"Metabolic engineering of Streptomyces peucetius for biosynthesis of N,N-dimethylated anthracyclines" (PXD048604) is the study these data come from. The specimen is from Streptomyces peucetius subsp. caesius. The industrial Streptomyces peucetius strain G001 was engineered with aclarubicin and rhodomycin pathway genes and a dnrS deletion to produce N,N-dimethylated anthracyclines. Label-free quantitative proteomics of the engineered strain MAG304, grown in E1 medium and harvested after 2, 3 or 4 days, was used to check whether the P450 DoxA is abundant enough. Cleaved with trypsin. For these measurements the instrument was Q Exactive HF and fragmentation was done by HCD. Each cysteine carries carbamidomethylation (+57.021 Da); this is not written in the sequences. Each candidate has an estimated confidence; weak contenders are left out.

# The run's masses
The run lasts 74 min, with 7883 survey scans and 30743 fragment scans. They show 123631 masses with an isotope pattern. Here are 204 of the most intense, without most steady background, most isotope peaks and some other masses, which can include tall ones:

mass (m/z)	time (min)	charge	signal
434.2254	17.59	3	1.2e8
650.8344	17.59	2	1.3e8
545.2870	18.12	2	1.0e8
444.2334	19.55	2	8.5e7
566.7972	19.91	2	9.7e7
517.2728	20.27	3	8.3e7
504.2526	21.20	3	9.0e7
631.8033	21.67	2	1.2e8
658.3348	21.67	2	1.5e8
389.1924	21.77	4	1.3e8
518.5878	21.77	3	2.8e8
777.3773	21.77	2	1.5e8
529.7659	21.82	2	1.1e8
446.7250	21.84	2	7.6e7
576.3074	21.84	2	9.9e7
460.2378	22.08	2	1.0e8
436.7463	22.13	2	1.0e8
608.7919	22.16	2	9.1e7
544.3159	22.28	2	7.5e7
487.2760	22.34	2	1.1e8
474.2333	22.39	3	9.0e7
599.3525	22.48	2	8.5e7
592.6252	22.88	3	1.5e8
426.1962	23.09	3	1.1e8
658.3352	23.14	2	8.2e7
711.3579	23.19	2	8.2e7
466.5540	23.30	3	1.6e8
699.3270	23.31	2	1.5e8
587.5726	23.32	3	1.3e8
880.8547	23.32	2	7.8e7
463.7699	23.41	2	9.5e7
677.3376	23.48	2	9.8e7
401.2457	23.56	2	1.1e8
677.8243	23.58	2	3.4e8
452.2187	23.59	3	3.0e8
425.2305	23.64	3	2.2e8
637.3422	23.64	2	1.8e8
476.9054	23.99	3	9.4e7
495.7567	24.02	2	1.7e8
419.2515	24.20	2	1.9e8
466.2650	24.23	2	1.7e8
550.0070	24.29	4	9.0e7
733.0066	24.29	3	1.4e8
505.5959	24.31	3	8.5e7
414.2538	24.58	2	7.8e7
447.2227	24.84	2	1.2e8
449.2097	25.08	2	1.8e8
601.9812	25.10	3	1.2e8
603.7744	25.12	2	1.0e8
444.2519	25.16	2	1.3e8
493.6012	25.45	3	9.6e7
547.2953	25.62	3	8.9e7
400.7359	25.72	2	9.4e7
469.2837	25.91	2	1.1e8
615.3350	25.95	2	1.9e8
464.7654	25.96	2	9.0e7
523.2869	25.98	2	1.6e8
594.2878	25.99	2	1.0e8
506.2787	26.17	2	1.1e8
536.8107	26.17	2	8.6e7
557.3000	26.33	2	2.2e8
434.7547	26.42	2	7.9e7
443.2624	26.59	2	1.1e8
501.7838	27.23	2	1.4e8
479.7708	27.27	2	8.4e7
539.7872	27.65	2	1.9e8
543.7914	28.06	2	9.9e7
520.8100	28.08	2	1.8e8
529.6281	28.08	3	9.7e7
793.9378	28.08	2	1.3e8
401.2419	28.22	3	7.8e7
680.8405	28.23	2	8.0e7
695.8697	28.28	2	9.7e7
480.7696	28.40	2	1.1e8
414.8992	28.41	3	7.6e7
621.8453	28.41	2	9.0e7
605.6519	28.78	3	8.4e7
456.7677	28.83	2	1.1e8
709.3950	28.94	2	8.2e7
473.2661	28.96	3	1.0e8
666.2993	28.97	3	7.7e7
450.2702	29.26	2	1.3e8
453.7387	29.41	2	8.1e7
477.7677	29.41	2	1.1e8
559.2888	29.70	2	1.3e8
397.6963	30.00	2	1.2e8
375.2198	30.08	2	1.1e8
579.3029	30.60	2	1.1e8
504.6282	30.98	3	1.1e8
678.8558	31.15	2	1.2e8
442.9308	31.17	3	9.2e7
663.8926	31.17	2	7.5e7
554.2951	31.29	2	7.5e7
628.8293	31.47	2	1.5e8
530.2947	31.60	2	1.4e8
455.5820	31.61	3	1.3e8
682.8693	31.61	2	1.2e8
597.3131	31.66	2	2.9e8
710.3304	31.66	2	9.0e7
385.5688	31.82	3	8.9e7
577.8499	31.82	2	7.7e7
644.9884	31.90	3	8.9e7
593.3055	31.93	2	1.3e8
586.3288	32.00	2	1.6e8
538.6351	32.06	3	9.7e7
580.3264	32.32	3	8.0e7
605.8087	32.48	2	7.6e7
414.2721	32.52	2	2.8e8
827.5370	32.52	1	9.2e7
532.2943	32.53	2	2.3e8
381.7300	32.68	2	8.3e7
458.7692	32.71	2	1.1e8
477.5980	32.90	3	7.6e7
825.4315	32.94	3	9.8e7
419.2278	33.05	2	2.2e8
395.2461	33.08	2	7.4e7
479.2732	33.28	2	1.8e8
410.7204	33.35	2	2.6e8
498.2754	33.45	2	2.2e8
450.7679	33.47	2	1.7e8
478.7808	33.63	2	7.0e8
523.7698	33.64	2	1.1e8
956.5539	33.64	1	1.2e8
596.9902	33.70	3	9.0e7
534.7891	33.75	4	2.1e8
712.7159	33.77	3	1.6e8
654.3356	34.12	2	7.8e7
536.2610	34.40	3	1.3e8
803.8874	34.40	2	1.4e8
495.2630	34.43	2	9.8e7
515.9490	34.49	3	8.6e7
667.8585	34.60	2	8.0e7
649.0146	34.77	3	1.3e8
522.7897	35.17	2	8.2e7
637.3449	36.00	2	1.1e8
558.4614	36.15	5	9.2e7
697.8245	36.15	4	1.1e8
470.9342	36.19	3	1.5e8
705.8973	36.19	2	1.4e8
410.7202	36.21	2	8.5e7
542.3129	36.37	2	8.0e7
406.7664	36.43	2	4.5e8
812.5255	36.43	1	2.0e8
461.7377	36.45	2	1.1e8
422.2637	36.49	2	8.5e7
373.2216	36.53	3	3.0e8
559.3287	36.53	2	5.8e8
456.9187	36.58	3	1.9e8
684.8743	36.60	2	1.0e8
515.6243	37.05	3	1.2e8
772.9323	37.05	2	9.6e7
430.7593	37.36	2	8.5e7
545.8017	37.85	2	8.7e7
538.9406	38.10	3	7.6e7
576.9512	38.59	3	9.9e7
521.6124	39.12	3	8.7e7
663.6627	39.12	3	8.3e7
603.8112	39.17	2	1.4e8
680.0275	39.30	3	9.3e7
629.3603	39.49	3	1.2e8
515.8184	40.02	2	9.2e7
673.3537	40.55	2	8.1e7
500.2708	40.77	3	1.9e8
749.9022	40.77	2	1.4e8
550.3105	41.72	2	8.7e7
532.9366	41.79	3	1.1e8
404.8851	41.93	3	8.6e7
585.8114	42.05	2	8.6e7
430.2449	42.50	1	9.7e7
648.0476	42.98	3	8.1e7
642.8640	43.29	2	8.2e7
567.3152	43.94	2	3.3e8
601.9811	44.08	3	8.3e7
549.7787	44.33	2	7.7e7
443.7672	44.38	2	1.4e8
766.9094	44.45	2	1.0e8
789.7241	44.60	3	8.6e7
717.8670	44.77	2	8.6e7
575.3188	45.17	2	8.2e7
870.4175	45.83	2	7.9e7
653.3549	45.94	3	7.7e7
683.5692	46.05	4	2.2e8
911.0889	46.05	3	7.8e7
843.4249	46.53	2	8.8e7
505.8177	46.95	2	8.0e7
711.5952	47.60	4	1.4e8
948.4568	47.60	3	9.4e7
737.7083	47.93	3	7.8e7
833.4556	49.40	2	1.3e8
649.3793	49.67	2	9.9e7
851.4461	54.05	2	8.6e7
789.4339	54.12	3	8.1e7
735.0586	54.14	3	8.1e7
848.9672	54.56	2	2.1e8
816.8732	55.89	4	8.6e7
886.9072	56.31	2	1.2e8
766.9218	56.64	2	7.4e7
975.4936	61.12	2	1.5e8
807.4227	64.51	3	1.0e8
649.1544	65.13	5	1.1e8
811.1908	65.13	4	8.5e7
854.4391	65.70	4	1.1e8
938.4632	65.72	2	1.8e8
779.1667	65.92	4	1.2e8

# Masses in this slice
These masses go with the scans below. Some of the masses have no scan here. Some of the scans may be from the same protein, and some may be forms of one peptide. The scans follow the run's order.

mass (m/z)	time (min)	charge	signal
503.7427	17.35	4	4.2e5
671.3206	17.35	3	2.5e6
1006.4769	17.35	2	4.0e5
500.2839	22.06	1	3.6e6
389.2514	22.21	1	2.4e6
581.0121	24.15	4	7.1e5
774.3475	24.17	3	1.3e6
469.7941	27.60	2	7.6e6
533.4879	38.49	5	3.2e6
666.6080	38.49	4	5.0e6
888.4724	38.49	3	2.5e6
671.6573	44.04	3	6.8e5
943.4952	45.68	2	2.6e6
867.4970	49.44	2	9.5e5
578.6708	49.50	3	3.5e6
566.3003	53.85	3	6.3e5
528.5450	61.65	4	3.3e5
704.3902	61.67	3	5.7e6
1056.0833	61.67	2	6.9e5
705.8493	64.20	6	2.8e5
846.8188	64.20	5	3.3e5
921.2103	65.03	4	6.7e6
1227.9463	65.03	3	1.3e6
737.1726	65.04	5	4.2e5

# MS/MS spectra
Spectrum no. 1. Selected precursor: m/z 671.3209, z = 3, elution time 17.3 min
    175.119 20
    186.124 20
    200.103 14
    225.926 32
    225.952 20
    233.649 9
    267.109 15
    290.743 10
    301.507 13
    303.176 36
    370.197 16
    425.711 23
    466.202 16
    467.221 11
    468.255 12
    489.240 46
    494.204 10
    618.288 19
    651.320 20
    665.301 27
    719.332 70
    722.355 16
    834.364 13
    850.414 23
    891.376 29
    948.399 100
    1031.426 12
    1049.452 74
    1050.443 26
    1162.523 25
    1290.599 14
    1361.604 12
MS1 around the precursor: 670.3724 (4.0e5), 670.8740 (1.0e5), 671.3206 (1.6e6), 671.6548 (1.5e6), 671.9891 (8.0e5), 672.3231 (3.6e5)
Fragment ions:
- y1 +R, 175.119
- y2 +Q, 303.176
- y4 +GE, 489.240
- y5 +E, 618.288
- y6 +T, 719.332
- y7 +D, 834.364
- y8 +G, 891.376
- y9 +G, 948.399
- y10 +T, 1049.452
- y11 +L, 1162.523
- y12 +Q, 1290.599
- y13 +A, 1361.604
- b2 +GK, 186.124
- b6, 651.320
- b7 +A, 722.355
- b8 +Q, 850.414
- b8++, 425.711
- y10-H2O, 1031.426
- internal AQ, 200.103
- internal EH, 267.109
- internal AQEH, 466.202
Suggested sequence: GKAQEHAQLTGGDTEGEQR
Estimated confidence: 99%
Also possible: n/a

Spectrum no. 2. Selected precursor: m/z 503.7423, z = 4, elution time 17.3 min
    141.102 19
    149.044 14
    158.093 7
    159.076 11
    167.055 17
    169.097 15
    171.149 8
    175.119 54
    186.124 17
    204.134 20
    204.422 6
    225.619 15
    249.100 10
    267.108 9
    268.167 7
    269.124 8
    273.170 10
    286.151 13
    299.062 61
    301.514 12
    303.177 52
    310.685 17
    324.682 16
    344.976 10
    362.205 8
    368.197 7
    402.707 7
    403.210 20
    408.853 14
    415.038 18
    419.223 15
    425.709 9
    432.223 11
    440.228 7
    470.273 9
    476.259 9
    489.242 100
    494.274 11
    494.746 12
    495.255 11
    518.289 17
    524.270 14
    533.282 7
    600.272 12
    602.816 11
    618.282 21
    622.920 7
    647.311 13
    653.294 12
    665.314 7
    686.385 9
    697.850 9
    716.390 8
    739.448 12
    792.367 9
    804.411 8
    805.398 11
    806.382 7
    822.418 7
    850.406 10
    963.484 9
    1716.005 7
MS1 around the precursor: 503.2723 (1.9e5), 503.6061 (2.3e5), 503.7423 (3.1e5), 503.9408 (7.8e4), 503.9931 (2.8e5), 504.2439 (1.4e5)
Same neutral mass as scan 1, at another charge and at about the same time. Shared peaks include scan 1's b2, b8, b8++, y1, y2, y4 and y5.
Fragment ions:
- y1 +R, 175.119
- y2 +Q, 303.177
- y3 +E, 432.223
- y4 +G, 489.242
- y5 +E, 618.282
- b2 +GK, 186.124
- b8, 850.406
- b8++, 425.709
- b9 +L, 963.484
- b13++, 647.311
- b14++ +T, 697.850
- y1-NH3, 158.093
- y2-NH3, 286.151
- y5-H2O, 600.272
- b2-NH3, 169.097
- b4-NH3, 368.197
- b10-NH3++, 524.270
- a8, 822.418
- internal TG, 159.076
- internal EH-H2O, 249.100
- internal EH, 267.108
Suggested sequence: GKAQEHAQLTGGDTEGEQR
Estimated confidence: 99%
Also possible: n/a

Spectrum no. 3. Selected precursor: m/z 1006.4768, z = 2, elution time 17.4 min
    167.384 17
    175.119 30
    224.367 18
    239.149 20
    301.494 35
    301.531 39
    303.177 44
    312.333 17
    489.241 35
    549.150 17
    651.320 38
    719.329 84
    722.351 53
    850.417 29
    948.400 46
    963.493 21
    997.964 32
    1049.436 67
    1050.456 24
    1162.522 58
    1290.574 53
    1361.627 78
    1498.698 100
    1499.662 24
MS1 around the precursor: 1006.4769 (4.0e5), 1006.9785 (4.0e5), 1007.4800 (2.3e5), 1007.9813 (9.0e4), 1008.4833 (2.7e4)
Same neutral mass as scan 2, at another charge and at about the same time. Shared peaks include that scan's b8, b9, y1, y2 and y4.
Fragment ions:
- y1 +R, 175.119
- y2 +Q, 303.177
- y4 +GE, 489.241
- y6 +TE, 719.329
- y9 +GGD, 948.400
- y10 +T, 1049.436
- y11 +L, 1162.522
- y12 +Q, 1290.574
- y13 +A, 1361.627
- y14 +H, 1498.698
- b6, 651.320
- b7 +A, 722.351
- b8 +Q, 850.417
- b9 +L, 963.493
- b3-H2O, 239.149
- precursor-NH3++, 997.964
Suggested sequence: GKAQEHAQLTGGDTEGEQR
Estimated confidence: 99%
Also possible: n/a

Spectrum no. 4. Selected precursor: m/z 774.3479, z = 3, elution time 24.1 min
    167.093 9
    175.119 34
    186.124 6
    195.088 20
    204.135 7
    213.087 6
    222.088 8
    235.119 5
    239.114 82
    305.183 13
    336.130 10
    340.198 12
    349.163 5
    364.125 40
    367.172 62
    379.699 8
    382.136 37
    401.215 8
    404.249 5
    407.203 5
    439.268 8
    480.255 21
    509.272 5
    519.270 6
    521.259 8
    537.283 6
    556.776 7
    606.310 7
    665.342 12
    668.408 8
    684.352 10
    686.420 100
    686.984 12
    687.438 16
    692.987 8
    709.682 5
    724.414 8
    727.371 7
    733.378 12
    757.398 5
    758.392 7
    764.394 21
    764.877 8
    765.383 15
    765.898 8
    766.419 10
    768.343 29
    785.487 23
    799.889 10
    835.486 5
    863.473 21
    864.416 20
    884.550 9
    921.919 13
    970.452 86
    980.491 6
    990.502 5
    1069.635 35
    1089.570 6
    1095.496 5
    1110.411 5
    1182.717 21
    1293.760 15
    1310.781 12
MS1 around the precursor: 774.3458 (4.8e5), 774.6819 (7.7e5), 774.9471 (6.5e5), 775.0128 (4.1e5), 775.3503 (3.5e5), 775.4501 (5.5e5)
Fragment ions:
- y1 +R, 175.119
- y3 +PE, 401.215
- y7, 758.392
- y7++, 379.699
- y10++ +GPE, 521.259
- y11++ +A, 556.776
- y12++ +V, 606.310
- y14++ +GV, 684.352
- y16++ +AC, 799.889
- y17++ +E, 864.416
- y18++ +D, 921.919
- y19++ +P, 970.452
- y20+++ +H, 692.987
- b3 +EDH, 382.136
- b10, 1110.411
- b3-H2O, 364.125
- precursor-H2O+++, 768.343
Suggested sequence: EDHPDEACGVVAGPEGSGRPER
Estimated confidence: 99%
Also possible: n/a
From: M67 family metallopeptidase (OGH68_13205, A0ABY6I5S4)

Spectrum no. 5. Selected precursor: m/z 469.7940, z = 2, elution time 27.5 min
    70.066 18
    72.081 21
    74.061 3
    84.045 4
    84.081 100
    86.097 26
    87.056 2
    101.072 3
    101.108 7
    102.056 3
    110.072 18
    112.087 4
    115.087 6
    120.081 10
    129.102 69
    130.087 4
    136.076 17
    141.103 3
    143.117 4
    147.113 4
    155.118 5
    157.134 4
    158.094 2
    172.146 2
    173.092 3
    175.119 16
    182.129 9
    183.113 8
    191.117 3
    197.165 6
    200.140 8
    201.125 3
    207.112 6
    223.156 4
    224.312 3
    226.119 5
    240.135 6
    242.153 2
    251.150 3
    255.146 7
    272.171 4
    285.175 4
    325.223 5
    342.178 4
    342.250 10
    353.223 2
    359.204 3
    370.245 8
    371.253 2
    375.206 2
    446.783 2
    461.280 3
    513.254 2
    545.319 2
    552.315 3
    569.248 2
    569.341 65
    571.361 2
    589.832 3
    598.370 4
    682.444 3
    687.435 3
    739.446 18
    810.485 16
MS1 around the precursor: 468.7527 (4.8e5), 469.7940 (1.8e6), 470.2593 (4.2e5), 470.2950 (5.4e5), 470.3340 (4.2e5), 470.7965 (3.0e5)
Fragment ions:
- y1 +R, 175.119
- y2 +P, 272.171
- y3 +S, 359.204
- y5 +PI, 569.341
- y5++, 285.175
- y7 +GL, 739.446
- y8 +A, 810.485
- b2 +KA, 200.140
- b4 +GL, 370.245
- y1-NH3, 158.094
- y2-NH3, 255.146
- y3-NH3, 342.178
- y5-NH3, 552.315
- b2-H2O, 182.129
- b2-NH3, 183.113
- b3-NH3, 240.135
- a1, 101.108
- a2, 172.146
- a4, 342.250
- precursor-NH3++, 461.280
- immonium P, 70.066
- immonium K-NH3, 84.081
- immonium L/I, 86.097
- immonium R-NH3, 112.087
Suggested sequence: KAGLPISPR
Estimated confidence: 99%
Also possible: n/a

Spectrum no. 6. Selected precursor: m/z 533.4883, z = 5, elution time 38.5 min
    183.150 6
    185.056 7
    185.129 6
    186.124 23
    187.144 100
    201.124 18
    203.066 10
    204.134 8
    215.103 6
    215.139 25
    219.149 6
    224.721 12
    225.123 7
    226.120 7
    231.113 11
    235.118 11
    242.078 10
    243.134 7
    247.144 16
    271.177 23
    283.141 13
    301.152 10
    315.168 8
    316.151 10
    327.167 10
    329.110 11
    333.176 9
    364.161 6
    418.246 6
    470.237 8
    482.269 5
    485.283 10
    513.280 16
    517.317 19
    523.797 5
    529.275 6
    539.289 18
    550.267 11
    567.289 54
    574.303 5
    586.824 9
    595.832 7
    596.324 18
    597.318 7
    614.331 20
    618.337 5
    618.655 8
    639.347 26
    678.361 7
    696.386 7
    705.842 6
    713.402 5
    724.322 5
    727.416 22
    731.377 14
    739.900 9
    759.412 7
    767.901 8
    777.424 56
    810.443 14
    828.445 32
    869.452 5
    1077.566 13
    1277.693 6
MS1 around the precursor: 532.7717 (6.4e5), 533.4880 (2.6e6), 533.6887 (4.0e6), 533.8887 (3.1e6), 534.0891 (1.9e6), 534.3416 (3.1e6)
Fragment ions:
- y2 +GK, 204.134
- y3 +E, 333.176
- y4 +H, 470.237
- y5 +P, 567.289
- y7 +PL, 777.424
- y10 +DGK, 1077.566
- y10++, 539.289
- y11++ +I, 595.832
- y12 +S, 1277.693
- y12++, 639.347
- y24^5, 513.280
- b2 +TI, 215.139
- b4 +NR, 485.283
- b6 +LE, 727.416
- y2-H2O, 186.124
- y3-H2O, 315.168
- y3-NH3, 316.151
- y5-NH3, 550.267
- y7-H2O, 759.412
- y11-H2O++, 586.824
- b7-H2O, 810.443
- a2, 187.144
- internal DS-H2O, 185.056
- internal TV, 201.124
- internal DS, 203.066
- internal VD, 215.103
- internal LE-H2O, 225.123
- internal PH, 235.118
- internal LE, 243.134
- internal DGK, 301.152
- internal PHE, 364.161
- internal PLPHE, 574.303
Suggested sequence: TINRLETVDSGSISIDGKPLPHEGK
Estimated confidence: 99%
Also possible: n/a

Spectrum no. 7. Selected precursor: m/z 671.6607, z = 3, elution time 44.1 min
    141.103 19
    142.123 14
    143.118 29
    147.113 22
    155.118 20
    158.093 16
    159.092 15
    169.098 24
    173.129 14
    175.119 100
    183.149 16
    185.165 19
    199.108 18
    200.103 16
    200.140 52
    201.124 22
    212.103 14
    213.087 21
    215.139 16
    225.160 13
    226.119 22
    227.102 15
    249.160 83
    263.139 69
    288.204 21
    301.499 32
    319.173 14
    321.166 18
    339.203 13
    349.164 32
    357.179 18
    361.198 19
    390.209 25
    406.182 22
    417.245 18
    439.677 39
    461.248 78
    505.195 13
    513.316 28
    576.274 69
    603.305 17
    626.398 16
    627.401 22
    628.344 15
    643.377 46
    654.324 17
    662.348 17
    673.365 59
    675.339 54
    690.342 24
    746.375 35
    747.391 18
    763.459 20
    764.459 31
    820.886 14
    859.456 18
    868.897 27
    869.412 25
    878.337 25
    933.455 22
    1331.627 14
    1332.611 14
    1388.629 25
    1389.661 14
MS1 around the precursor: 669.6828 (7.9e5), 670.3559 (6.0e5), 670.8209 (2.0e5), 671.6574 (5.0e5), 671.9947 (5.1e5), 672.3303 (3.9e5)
Fragment ions:
- y1 +R, 175.119
- y3 +SG, 319.173
- y4 +A, 390.209
- y5 +A, 461.248
- y6 +D, 576.274
- y7 +V, 675.339
- y8 +A, 746.375
- y9 +L, 859.456
- y13, 1331.627
- y14 +G, 1388.629
- y18++, 868.897
- y1-NH3, 158.093
- a2, 249.160
- internal PGG, 212.103
- internal PGGH, 349.164
- internal AVDA, 357.179
- internal PGGHG, 406.182
Suggested sequence: LYPGGHGPMEDLAVDAASGR
Estimated confidence: 90%
Also possible: n/a

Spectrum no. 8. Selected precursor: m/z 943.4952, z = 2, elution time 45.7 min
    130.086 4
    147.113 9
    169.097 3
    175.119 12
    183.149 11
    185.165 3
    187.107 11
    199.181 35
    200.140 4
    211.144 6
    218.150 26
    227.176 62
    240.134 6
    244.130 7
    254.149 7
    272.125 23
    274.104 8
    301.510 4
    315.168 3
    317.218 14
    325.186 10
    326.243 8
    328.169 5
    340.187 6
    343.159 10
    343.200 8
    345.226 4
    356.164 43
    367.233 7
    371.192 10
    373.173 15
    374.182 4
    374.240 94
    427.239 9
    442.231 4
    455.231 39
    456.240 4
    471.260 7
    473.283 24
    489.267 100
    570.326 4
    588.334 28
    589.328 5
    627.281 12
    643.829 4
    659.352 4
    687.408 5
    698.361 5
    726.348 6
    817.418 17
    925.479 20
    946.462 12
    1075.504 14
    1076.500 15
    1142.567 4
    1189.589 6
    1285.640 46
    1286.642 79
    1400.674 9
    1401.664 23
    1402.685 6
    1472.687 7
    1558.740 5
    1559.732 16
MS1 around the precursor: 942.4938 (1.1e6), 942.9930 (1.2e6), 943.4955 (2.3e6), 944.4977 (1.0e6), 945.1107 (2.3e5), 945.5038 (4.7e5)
Fragment ions:
- y1 +R, 175.119
- y3 +AV, 345.226
- y4 +Q, 473.283
- y6 +AD, 659.352
- y8 +GT, 817.418
- y9 +E, 946.462
- y10 +E, 1075.504
- y12 +PI, 1285.640
- y13 +D, 1400.674
- y15 +SA, 1558.740
- b2 +LL, 227.176
- b3 +V, 326.243
- a2, 199.181
- internal SAD, 274.104
- internal PIE, 340.187
- internal VSAD, 373.173
- y10 M+1, 1076.500
- y12 M+1, 1286.642
- y15 M+1, 1559.732
Suggested sequence: LLVSADPIEEGTADQAVR at M+2
Estimated confidence: 99%
Also possible: n/a

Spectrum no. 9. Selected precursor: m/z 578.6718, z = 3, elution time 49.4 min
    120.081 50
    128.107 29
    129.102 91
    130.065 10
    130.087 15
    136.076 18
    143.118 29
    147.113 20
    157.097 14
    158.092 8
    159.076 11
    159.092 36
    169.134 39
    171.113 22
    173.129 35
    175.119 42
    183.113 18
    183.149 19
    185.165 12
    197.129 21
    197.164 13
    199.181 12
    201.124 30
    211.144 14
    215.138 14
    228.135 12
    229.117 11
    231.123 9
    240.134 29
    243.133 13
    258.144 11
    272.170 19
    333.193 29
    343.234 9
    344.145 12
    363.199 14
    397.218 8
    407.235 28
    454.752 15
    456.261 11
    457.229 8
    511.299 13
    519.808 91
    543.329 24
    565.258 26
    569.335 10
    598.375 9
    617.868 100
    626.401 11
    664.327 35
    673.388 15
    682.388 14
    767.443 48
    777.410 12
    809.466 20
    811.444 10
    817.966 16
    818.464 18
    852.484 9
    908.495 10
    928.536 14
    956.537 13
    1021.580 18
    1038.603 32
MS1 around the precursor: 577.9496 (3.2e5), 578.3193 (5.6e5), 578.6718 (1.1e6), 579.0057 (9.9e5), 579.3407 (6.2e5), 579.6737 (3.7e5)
Fragment ions:
- y1 +K, 147.113
- y2 +W, 333.193
- y4 +PI, 543.329
- y4++, 272.170
- y7 +HEV, 908.495
- y7++, 454.752
- y1-H2O, 129.102
- y1-NH3, 130.087
- b3-H2O++, 169.134
- b7-NH3, 809.466
- immonium W, 159.092
Suggested sequence: KLIDDLKHEVPIWK
Estimated confidence: 90%
Also possible: n/a
From: Molybdenum cofactor biosynthesis protein MoaE (OGH68_24320, A0ABY6IBA7)
Probable second peptide in the scan: ALRLPSGNFLVSDSTR, 3+, precursor 578.32. Ions: y1 175.119, y3 363.199, y5 565.258, y6 664.327, y7 777.410, b9 956.537

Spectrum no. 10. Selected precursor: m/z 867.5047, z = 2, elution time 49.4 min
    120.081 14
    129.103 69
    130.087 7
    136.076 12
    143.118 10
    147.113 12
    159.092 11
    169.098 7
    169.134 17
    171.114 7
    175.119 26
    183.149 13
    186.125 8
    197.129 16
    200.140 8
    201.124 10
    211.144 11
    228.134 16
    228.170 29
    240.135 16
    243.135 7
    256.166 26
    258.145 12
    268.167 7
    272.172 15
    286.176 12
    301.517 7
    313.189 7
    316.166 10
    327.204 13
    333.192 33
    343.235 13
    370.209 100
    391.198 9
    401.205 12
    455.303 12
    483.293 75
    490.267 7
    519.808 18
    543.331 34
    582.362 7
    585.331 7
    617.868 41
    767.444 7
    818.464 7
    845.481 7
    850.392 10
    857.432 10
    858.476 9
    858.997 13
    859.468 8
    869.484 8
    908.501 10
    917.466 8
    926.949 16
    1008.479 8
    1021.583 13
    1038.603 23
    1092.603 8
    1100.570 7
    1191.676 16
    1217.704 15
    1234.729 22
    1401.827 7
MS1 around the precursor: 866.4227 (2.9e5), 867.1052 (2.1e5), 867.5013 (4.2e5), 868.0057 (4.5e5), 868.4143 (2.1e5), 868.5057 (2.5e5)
The same neutral mass as scan 9, at another charge and at about the same time. The peaks in common include scan 9's y1, y2, y4 and y7.
Fragment ions:
- y1 +K, 147.113
- y2 +W, 333.192
- y4 +PI, 543.331
- y7 +HEV, 908.501
- b5, 585.331
- b9, 1092.603
- b10 +V, 1191.676
- y1-H2O, 129.103
- y1-NH3, 130.087
- y2-NH3, 316.166
- precursor-NH3++, 858.997
- immonium W, 159.092
Suggested sequence: KLIDDLKHEVPIWK
Estimated confidence: 90%
Also possible: n/a
From: Molybdenum cofactor biosynthesis protein MoaE (OGH68_24320, A0ABY6IBA7)

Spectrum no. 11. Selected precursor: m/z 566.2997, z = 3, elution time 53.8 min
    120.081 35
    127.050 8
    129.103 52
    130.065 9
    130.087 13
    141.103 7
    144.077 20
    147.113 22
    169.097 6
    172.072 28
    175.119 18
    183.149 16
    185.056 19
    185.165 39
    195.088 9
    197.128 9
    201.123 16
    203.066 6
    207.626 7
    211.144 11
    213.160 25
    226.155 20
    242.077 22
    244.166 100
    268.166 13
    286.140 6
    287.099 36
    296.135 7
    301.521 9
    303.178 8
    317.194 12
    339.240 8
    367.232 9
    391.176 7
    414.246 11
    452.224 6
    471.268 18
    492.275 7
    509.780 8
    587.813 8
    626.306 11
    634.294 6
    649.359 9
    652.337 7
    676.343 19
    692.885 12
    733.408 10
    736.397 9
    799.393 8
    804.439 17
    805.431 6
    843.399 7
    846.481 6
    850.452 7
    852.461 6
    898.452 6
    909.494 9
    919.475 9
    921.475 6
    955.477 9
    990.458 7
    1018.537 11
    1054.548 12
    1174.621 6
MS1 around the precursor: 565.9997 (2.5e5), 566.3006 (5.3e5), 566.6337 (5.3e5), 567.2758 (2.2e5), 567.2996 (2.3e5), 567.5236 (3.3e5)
Fragment ions: no ion series assigned
Suggested sequence: no confident match

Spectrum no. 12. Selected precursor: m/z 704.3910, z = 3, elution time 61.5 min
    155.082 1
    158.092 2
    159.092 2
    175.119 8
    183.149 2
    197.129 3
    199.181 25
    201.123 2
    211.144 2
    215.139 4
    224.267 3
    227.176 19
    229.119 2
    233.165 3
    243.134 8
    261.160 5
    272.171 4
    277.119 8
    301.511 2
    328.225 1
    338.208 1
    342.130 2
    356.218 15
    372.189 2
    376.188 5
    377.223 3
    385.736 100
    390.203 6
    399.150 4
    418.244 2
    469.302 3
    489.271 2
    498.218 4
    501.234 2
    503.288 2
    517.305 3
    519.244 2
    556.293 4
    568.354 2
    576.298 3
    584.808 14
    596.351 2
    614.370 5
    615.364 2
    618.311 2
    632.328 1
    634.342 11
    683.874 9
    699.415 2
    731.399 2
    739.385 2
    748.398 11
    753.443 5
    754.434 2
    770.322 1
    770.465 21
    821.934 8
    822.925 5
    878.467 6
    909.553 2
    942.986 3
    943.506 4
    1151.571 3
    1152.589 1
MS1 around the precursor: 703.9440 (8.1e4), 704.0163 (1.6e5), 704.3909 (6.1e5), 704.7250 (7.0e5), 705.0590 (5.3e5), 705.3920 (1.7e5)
Fragment ions:
- y1 +R, 175.119
- y4 +TAA, 418.244
- y5 +V, 517.305
- y7 +PR, 770.465
- y7++, 385.736
- y10++ +PED, 556.293
- y11++ +G, 584.808
- y12++ +V, 634.342
- y13++ +V, 683.874
- y14++ +E, 748.398
- y15++ +F, 821.934
- y16++ +L, 878.467
- y17++ +E, 942.986
- b2 +LL, 227.176
- b3 +E, 356.218
- b4 +L, 469.302
- y1-NH3, 158.092
- y7-NH3, 753.443
- y7-NH3++, 377.223
- y11-NH3, 1151.571
- y11-NH3++, 576.298
- y14-H2O++, 739.385
- b3-H2O, 338.208
- a2, 199.181
- a3, 328.225
- internal GP, 155.082
- internal VT, 201.123
- internal LE-CO, 215.139
- internal EV, 229.119
- internal LF-CO, 233.165
- internal LE, 243.134
- internal LF, 261.160
- internal FE, 277.119
- internal PED, 342.130
- internal ELF-H2O, 372.189
- internal FEV, 376.188
- internal ELF, 390.203
- internal GPED, 399.150
- internal LFEV, 489.271
- internal LELF, 503.288
- internal ELFE, 519.244
- internal PRVTAA, 596.351
Suggested sequence: LLELFEVVGPEDPRVTAAR
Estimated confidence: 99%
Also possible: n/a

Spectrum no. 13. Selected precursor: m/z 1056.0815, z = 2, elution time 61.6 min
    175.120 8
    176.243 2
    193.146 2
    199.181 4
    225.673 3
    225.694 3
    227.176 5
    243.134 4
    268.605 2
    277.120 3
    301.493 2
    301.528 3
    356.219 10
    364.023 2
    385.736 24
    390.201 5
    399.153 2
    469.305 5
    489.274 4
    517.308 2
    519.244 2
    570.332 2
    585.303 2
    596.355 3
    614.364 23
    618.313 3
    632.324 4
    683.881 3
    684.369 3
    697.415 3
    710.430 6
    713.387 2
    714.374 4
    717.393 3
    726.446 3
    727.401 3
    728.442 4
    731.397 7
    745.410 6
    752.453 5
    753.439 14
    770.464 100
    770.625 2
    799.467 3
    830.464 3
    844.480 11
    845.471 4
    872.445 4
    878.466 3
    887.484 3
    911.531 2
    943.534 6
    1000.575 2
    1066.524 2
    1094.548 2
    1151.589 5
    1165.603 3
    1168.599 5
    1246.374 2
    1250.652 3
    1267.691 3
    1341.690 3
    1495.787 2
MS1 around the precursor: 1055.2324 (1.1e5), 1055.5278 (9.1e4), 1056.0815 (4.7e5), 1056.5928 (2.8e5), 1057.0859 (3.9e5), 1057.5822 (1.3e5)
Same neutral mass as scan 12, in a different charge state and at about the same time. Shared peaks include scan 12's b2, b3, b4, y1, y5, y7, y13++ and y16++.
Fragment ions:
- y1 +R, 175.120
- y5, 517.308
- y7 +PR, 770.464
- y11, 1168.599
- y12 +V, 1267.691
- y13++ +V, 683.881
- y14 +E, 1495.787
- y16++ +LF, 878.466
- b2 +LL, 227.176
- b3 +E, 356.219
- b4 +L, 469.305
- b6 +FE, 745.410
- b7 +V, 844.480
- b8 +V, 943.534
- b9 +G, 1000.575
- b12 +PED, 1341.690
- y7-H2O, 752.453
- y7-NH3, 753.439
- y10-NH3, 1094.548
- y11-NH3, 1151.589
- y12-NH3, 1250.652
- b6-H2O, 727.401
- a2, 199.181
- internal LE, 243.134
- internal FE, 277.120
- internal ELF, 390.201
- internal GPED, 399.153
- internal LFEV, 489.274
- internal ELFE, 519.244
- internal PRVTAA, 596.355
Suggested sequence: LLELFEVVGPEDPRVTAAR
Estimated confidence: 99%
Also possible: n/a

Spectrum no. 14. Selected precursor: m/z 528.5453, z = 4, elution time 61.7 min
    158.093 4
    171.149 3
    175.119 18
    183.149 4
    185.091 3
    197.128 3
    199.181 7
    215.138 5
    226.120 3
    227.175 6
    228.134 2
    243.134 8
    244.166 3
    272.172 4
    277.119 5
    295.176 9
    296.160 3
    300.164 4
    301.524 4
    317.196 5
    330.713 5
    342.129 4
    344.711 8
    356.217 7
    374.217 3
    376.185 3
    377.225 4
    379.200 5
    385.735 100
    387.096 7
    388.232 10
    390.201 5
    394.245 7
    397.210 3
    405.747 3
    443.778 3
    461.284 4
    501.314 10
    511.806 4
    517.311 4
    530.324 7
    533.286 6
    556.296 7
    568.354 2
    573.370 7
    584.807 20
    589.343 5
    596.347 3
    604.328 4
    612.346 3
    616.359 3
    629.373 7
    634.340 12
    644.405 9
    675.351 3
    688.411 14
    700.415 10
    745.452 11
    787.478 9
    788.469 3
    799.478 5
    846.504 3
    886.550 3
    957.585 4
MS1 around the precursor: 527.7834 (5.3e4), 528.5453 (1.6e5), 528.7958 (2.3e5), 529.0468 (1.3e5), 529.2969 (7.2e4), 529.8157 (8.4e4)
Same neutral mass as scan 12, in a different charge state and at about the same time. Shared peaks include that scan's b2, b3, y1, y5, y7++, y10++, y11++ and y12++.
Fragment ions:
- y1 +R, 175.119
- y3 +AA, 317.196
- y5 +VT, 517.311
- y7++ +PR, 385.735
- y10++ +PED, 556.296
- y11++ +G, 584.807
- y11+++, 390.201
- y12++ +V, 634.340
- b2 +LL, 227.175
- b3 +E, 356.217
- y1-NH3, 158.093
- y3-NH3, 300.164
- y7-NH3++, 377.225
- a2, 199.181
- internal LE-CO, 215.138
- internal LE, 243.134
- internal FE, 277.119
- internal PED, 342.129
- internal FEV, 376.185
- internal PRVTAA, 596.347
Suggested sequence: LLELFEVVGPEDPRVTAAR
Estimated confidence: 99%
Also possible: n/a

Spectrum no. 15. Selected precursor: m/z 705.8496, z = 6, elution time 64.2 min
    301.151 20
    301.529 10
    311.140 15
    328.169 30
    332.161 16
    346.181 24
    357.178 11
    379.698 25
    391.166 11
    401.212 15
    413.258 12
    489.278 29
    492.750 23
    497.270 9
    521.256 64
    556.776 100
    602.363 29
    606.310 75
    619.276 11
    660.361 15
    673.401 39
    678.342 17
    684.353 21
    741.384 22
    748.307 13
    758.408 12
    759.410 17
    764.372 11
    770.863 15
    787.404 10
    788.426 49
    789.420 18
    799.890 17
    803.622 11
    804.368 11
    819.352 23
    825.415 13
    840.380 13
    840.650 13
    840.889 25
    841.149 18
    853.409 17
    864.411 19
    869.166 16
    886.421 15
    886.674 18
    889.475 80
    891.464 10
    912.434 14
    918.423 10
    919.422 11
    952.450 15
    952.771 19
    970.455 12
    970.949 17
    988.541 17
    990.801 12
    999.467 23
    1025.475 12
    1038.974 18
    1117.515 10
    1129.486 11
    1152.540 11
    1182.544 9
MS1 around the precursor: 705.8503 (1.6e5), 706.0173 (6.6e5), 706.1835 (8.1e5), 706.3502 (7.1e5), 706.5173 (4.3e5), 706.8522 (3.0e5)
Relative to scan 4, this peptide measures about 1909.03 Da heavier. Recurring here: that scan's y7++, y10++, y11++, y12++, y14++, y16++, y17++ and y19++.
Fragment ions:
- y3 +PER, 401.212
- y7++, 379.698
- y9++ +PE, 492.750
- y10++ +G, 521.256
- y11++ +A, 556.776
- y12++ +V, 606.310
- y14++ +GV, 684.353
- y15++ +C, 764.372
- y16++ +A, 799.890
- y17++ +E, 864.411
- y19++ +PD, 970.455
- y20++ +H, 1038.974
- y26+++, 919.422
- y27+++ +V, 952.450
- b3 +MLT, 346.181
- b7, 759.410
- b3-H2O, 328.169
- b7-H2O, 741.384
- internal TQA, 301.151
- internal DQI, 357.178
- y19++ M+1, 970.949
Suggested sequence: MLTITQALFDQIVAHAREDHPDEACGVVAGPEGSGRPER
Estimated confidence: 90%
Also possible: n/a
From: M67 family metallopeptidase (OGH68_13205, A0ABY6I5S4)

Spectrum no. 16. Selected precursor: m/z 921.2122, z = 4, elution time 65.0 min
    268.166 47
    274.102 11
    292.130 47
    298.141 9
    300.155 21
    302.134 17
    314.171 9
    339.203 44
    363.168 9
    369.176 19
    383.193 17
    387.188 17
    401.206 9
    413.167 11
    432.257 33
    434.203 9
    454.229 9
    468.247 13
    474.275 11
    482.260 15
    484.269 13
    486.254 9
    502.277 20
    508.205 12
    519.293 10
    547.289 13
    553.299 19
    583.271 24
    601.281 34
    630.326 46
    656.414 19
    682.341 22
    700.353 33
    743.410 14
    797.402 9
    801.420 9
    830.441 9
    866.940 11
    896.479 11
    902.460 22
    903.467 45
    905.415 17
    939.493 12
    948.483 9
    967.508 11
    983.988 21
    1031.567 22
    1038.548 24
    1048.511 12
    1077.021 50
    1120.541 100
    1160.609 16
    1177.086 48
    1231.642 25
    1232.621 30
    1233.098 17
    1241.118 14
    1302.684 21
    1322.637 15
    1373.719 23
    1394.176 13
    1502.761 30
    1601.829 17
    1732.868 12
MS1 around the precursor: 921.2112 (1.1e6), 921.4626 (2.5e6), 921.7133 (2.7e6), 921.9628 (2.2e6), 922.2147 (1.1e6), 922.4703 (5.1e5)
Fragment ions:
- y3 +REK, 432.257
- y4 +D, 547.289
- y7 +GWI, 903.467
- y8 +K, 1031.567
- y9 +E, 1160.609
- y10 +A, 1231.642
- y11 +A, 1302.684
- y12 +A, 1373.719
- y13 +E, 1502.761
- y14 +V, 1601.829
- y14++, 801.420
- y15 +M, 1732.868
- y15++, 866.940
- y16++ +A, 902.460
- y17++ +Y, 983.988
- y18++ +E, 1048.511
- y19++ +G, 1077.021
- y20++ +S, 1120.541
- y21++ +I, 1177.086
- y22++ +Q, 1241.118
- y23++ +Y, 1322.637
- b3 +VAE, 300.155
- b4 +S, 387.188
- b5 +V, 486.254
- b6 +D, 601.281
- b7 +V, 700.353
- b8 +P, 797.402
- b9 +V, 896.479
- b10 +A, 967.508
- b11 +A, 1038.548
- b4-H2O, 369.176
- b5-H2O, 468.247
- b6-H2O, 583.271
- b7-H2O, 682.341
- internal PVA, 268.166
- internal SGE, 274.102
- internal YQ, 292.130
- internal SVD, 302.134
- internal VDV, 314.171
- internal PVAA, 339.203
- internal AYQ, 363.168
- internal SVDV, 401.206
- internal AAYQ, 434.203
- internal PVAAYQ, 630.326
Suggested sequence: VAESVDVPVAAYQISGEYAMVEAAAEKGWIDREK
Estimated confidence: 99%
Also possible: n/a

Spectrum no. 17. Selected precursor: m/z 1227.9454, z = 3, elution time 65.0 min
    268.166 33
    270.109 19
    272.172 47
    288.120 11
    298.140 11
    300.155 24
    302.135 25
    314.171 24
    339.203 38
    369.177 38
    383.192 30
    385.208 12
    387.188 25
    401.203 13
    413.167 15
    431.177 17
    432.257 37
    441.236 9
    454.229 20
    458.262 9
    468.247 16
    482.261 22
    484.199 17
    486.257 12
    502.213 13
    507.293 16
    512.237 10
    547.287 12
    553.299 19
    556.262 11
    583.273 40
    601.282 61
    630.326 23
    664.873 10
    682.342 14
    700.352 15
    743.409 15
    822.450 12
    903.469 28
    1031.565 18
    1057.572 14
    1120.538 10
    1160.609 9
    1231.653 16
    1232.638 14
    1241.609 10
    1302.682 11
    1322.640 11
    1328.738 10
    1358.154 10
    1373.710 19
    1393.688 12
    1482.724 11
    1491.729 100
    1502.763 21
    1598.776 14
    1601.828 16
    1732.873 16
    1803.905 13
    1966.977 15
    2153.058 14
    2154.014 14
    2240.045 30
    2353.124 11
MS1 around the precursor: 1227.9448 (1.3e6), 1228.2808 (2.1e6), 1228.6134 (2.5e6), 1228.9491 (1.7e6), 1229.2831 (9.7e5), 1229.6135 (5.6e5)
The same neutral mass as scan 16, at another charge and at about the same time. The peaks in common include scan 16's y10, y11, y12, y13, y14, y15, y20++ and y23++.
Fragment ions:
- y3 +REK, 432.257
- y4 +D, 547.287
- y7 +GWI, 903.469
- y8 +K, 1031.565
- y9 +E, 1160.609
- y10 +A, 1231.653
- y11 +A, 1302.682
- y12 +A, 1373.710
- y13 +E, 1502.763
- y14 +V, 1601.828
- y15 +M, 1732.873
- y16 +A, 1803.905
- y17 +Y, 1966.977
- y20 +SGE, 2240.045
- y20++, 1120.538
- y23++ +YQI, 1322.640
- y24++ +A, 1358.154
- y25++ +A, 1393.688
- y27++ +PV, 1491.729
- y29++ +DV, 1598.776
- b3 +VAE, 300.155
- b4 +S, 387.188
- b5 +V, 486.257
- b6 +D, 601.282
- b7 +V, 700.352
- y27-H2O++, 1482.724
- b4-H2O, 369.177
- b5-H2O, 468.247
- b6-H2O, 583.273
- b7-H2O, 682.342
- a5, 458.262
- internal PVA, 268.166
- internal AES-H2O, 270.109
- internal AES, 288.120
- internal SVD, 302.135
- internal VDV, 314.171
- internal PVAA, 339.203
- internal SVDV, 401.203
- internal ESVD, 431.177
- internal PVAAYQ, 630.326
Suggested sequence: VAESVDVPVAAYQISGEYAMVEAAAEKGWIDREK
Estimated confidence: 99%
Also possible: n/a

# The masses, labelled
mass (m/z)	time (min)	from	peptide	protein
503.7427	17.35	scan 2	GKAQEHAQLTGGDTEGEQR	-
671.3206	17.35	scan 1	GKAQEHAQLTGGDTEGEQR	-
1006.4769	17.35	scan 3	GKAQEHAQLTGGDTEGEQR	-
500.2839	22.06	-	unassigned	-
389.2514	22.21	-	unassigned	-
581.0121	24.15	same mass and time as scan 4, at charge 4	EDHPDEACGVVAGPEGSGRPER	M67 family metallopeptidase (A0ABY6I5S4)
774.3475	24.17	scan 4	EDHPDEACGVVAGPEGSGRPER	M67 family metallopeptidase (A0ABY6I5S4)
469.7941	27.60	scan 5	KAGLPISPR	-
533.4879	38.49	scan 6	TINRLETVDSGSISIDGKPLPHEGK	-
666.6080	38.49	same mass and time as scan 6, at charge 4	TINRLETVDSGSISIDGKPLPHEGK	-
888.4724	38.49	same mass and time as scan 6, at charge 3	TINRLETVDSGSISIDGKPLPHEGK	-
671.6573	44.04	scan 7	LYPGGHGPMEDLAVDAASGR	-
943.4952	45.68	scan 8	LLVSADPIEEGTADQAVR at M+2	-
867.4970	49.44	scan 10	KLIDDLKHEVPIWK	Molybdenum cofactor biosynthesis protein MoaE (A0ABY6IBA7)
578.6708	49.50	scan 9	KLIDDLKHEVPIWK	Molybdenum cofactor biosynthesis protein MoaE (A0ABY6IBA7)
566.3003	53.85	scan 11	unassigned	-
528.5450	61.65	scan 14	LLELFEVVGPEDPRVTAAR	-
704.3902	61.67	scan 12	LLELFEVVGPEDPRVTAAR	-
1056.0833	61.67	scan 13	LLELFEVVGPEDPRVTAAR	-
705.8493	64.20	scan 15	MLTITQALFDQIVAHAREDHPDEACGVVAGPEGSGRPER	M67 family metallopeptidase (A0ABY6I5S4)
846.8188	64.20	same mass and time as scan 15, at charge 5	MLTITQALFDQIVAHAREDHPDEACGVVAGPEGSGRPER	M67 family metallopeptidase (A0ABY6I5S4)
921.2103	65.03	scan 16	VAESVDVPVAAYQISGEYAMVEAAAEKGWIDREK	-
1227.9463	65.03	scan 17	VAESVDVPVAAYQISGEYAMVEAAAEKGWIDREK	-
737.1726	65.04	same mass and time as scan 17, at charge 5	VAESVDVPVAAYQISGEYAMVEAAAEKGWIDREK	-

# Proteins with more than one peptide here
- Scans 4 and 15: 2 peptides of M67 family metallopeptidase (OGH68_13205, A0ABY6I5S4). These scans cover residues 1-39 of its 140 residues.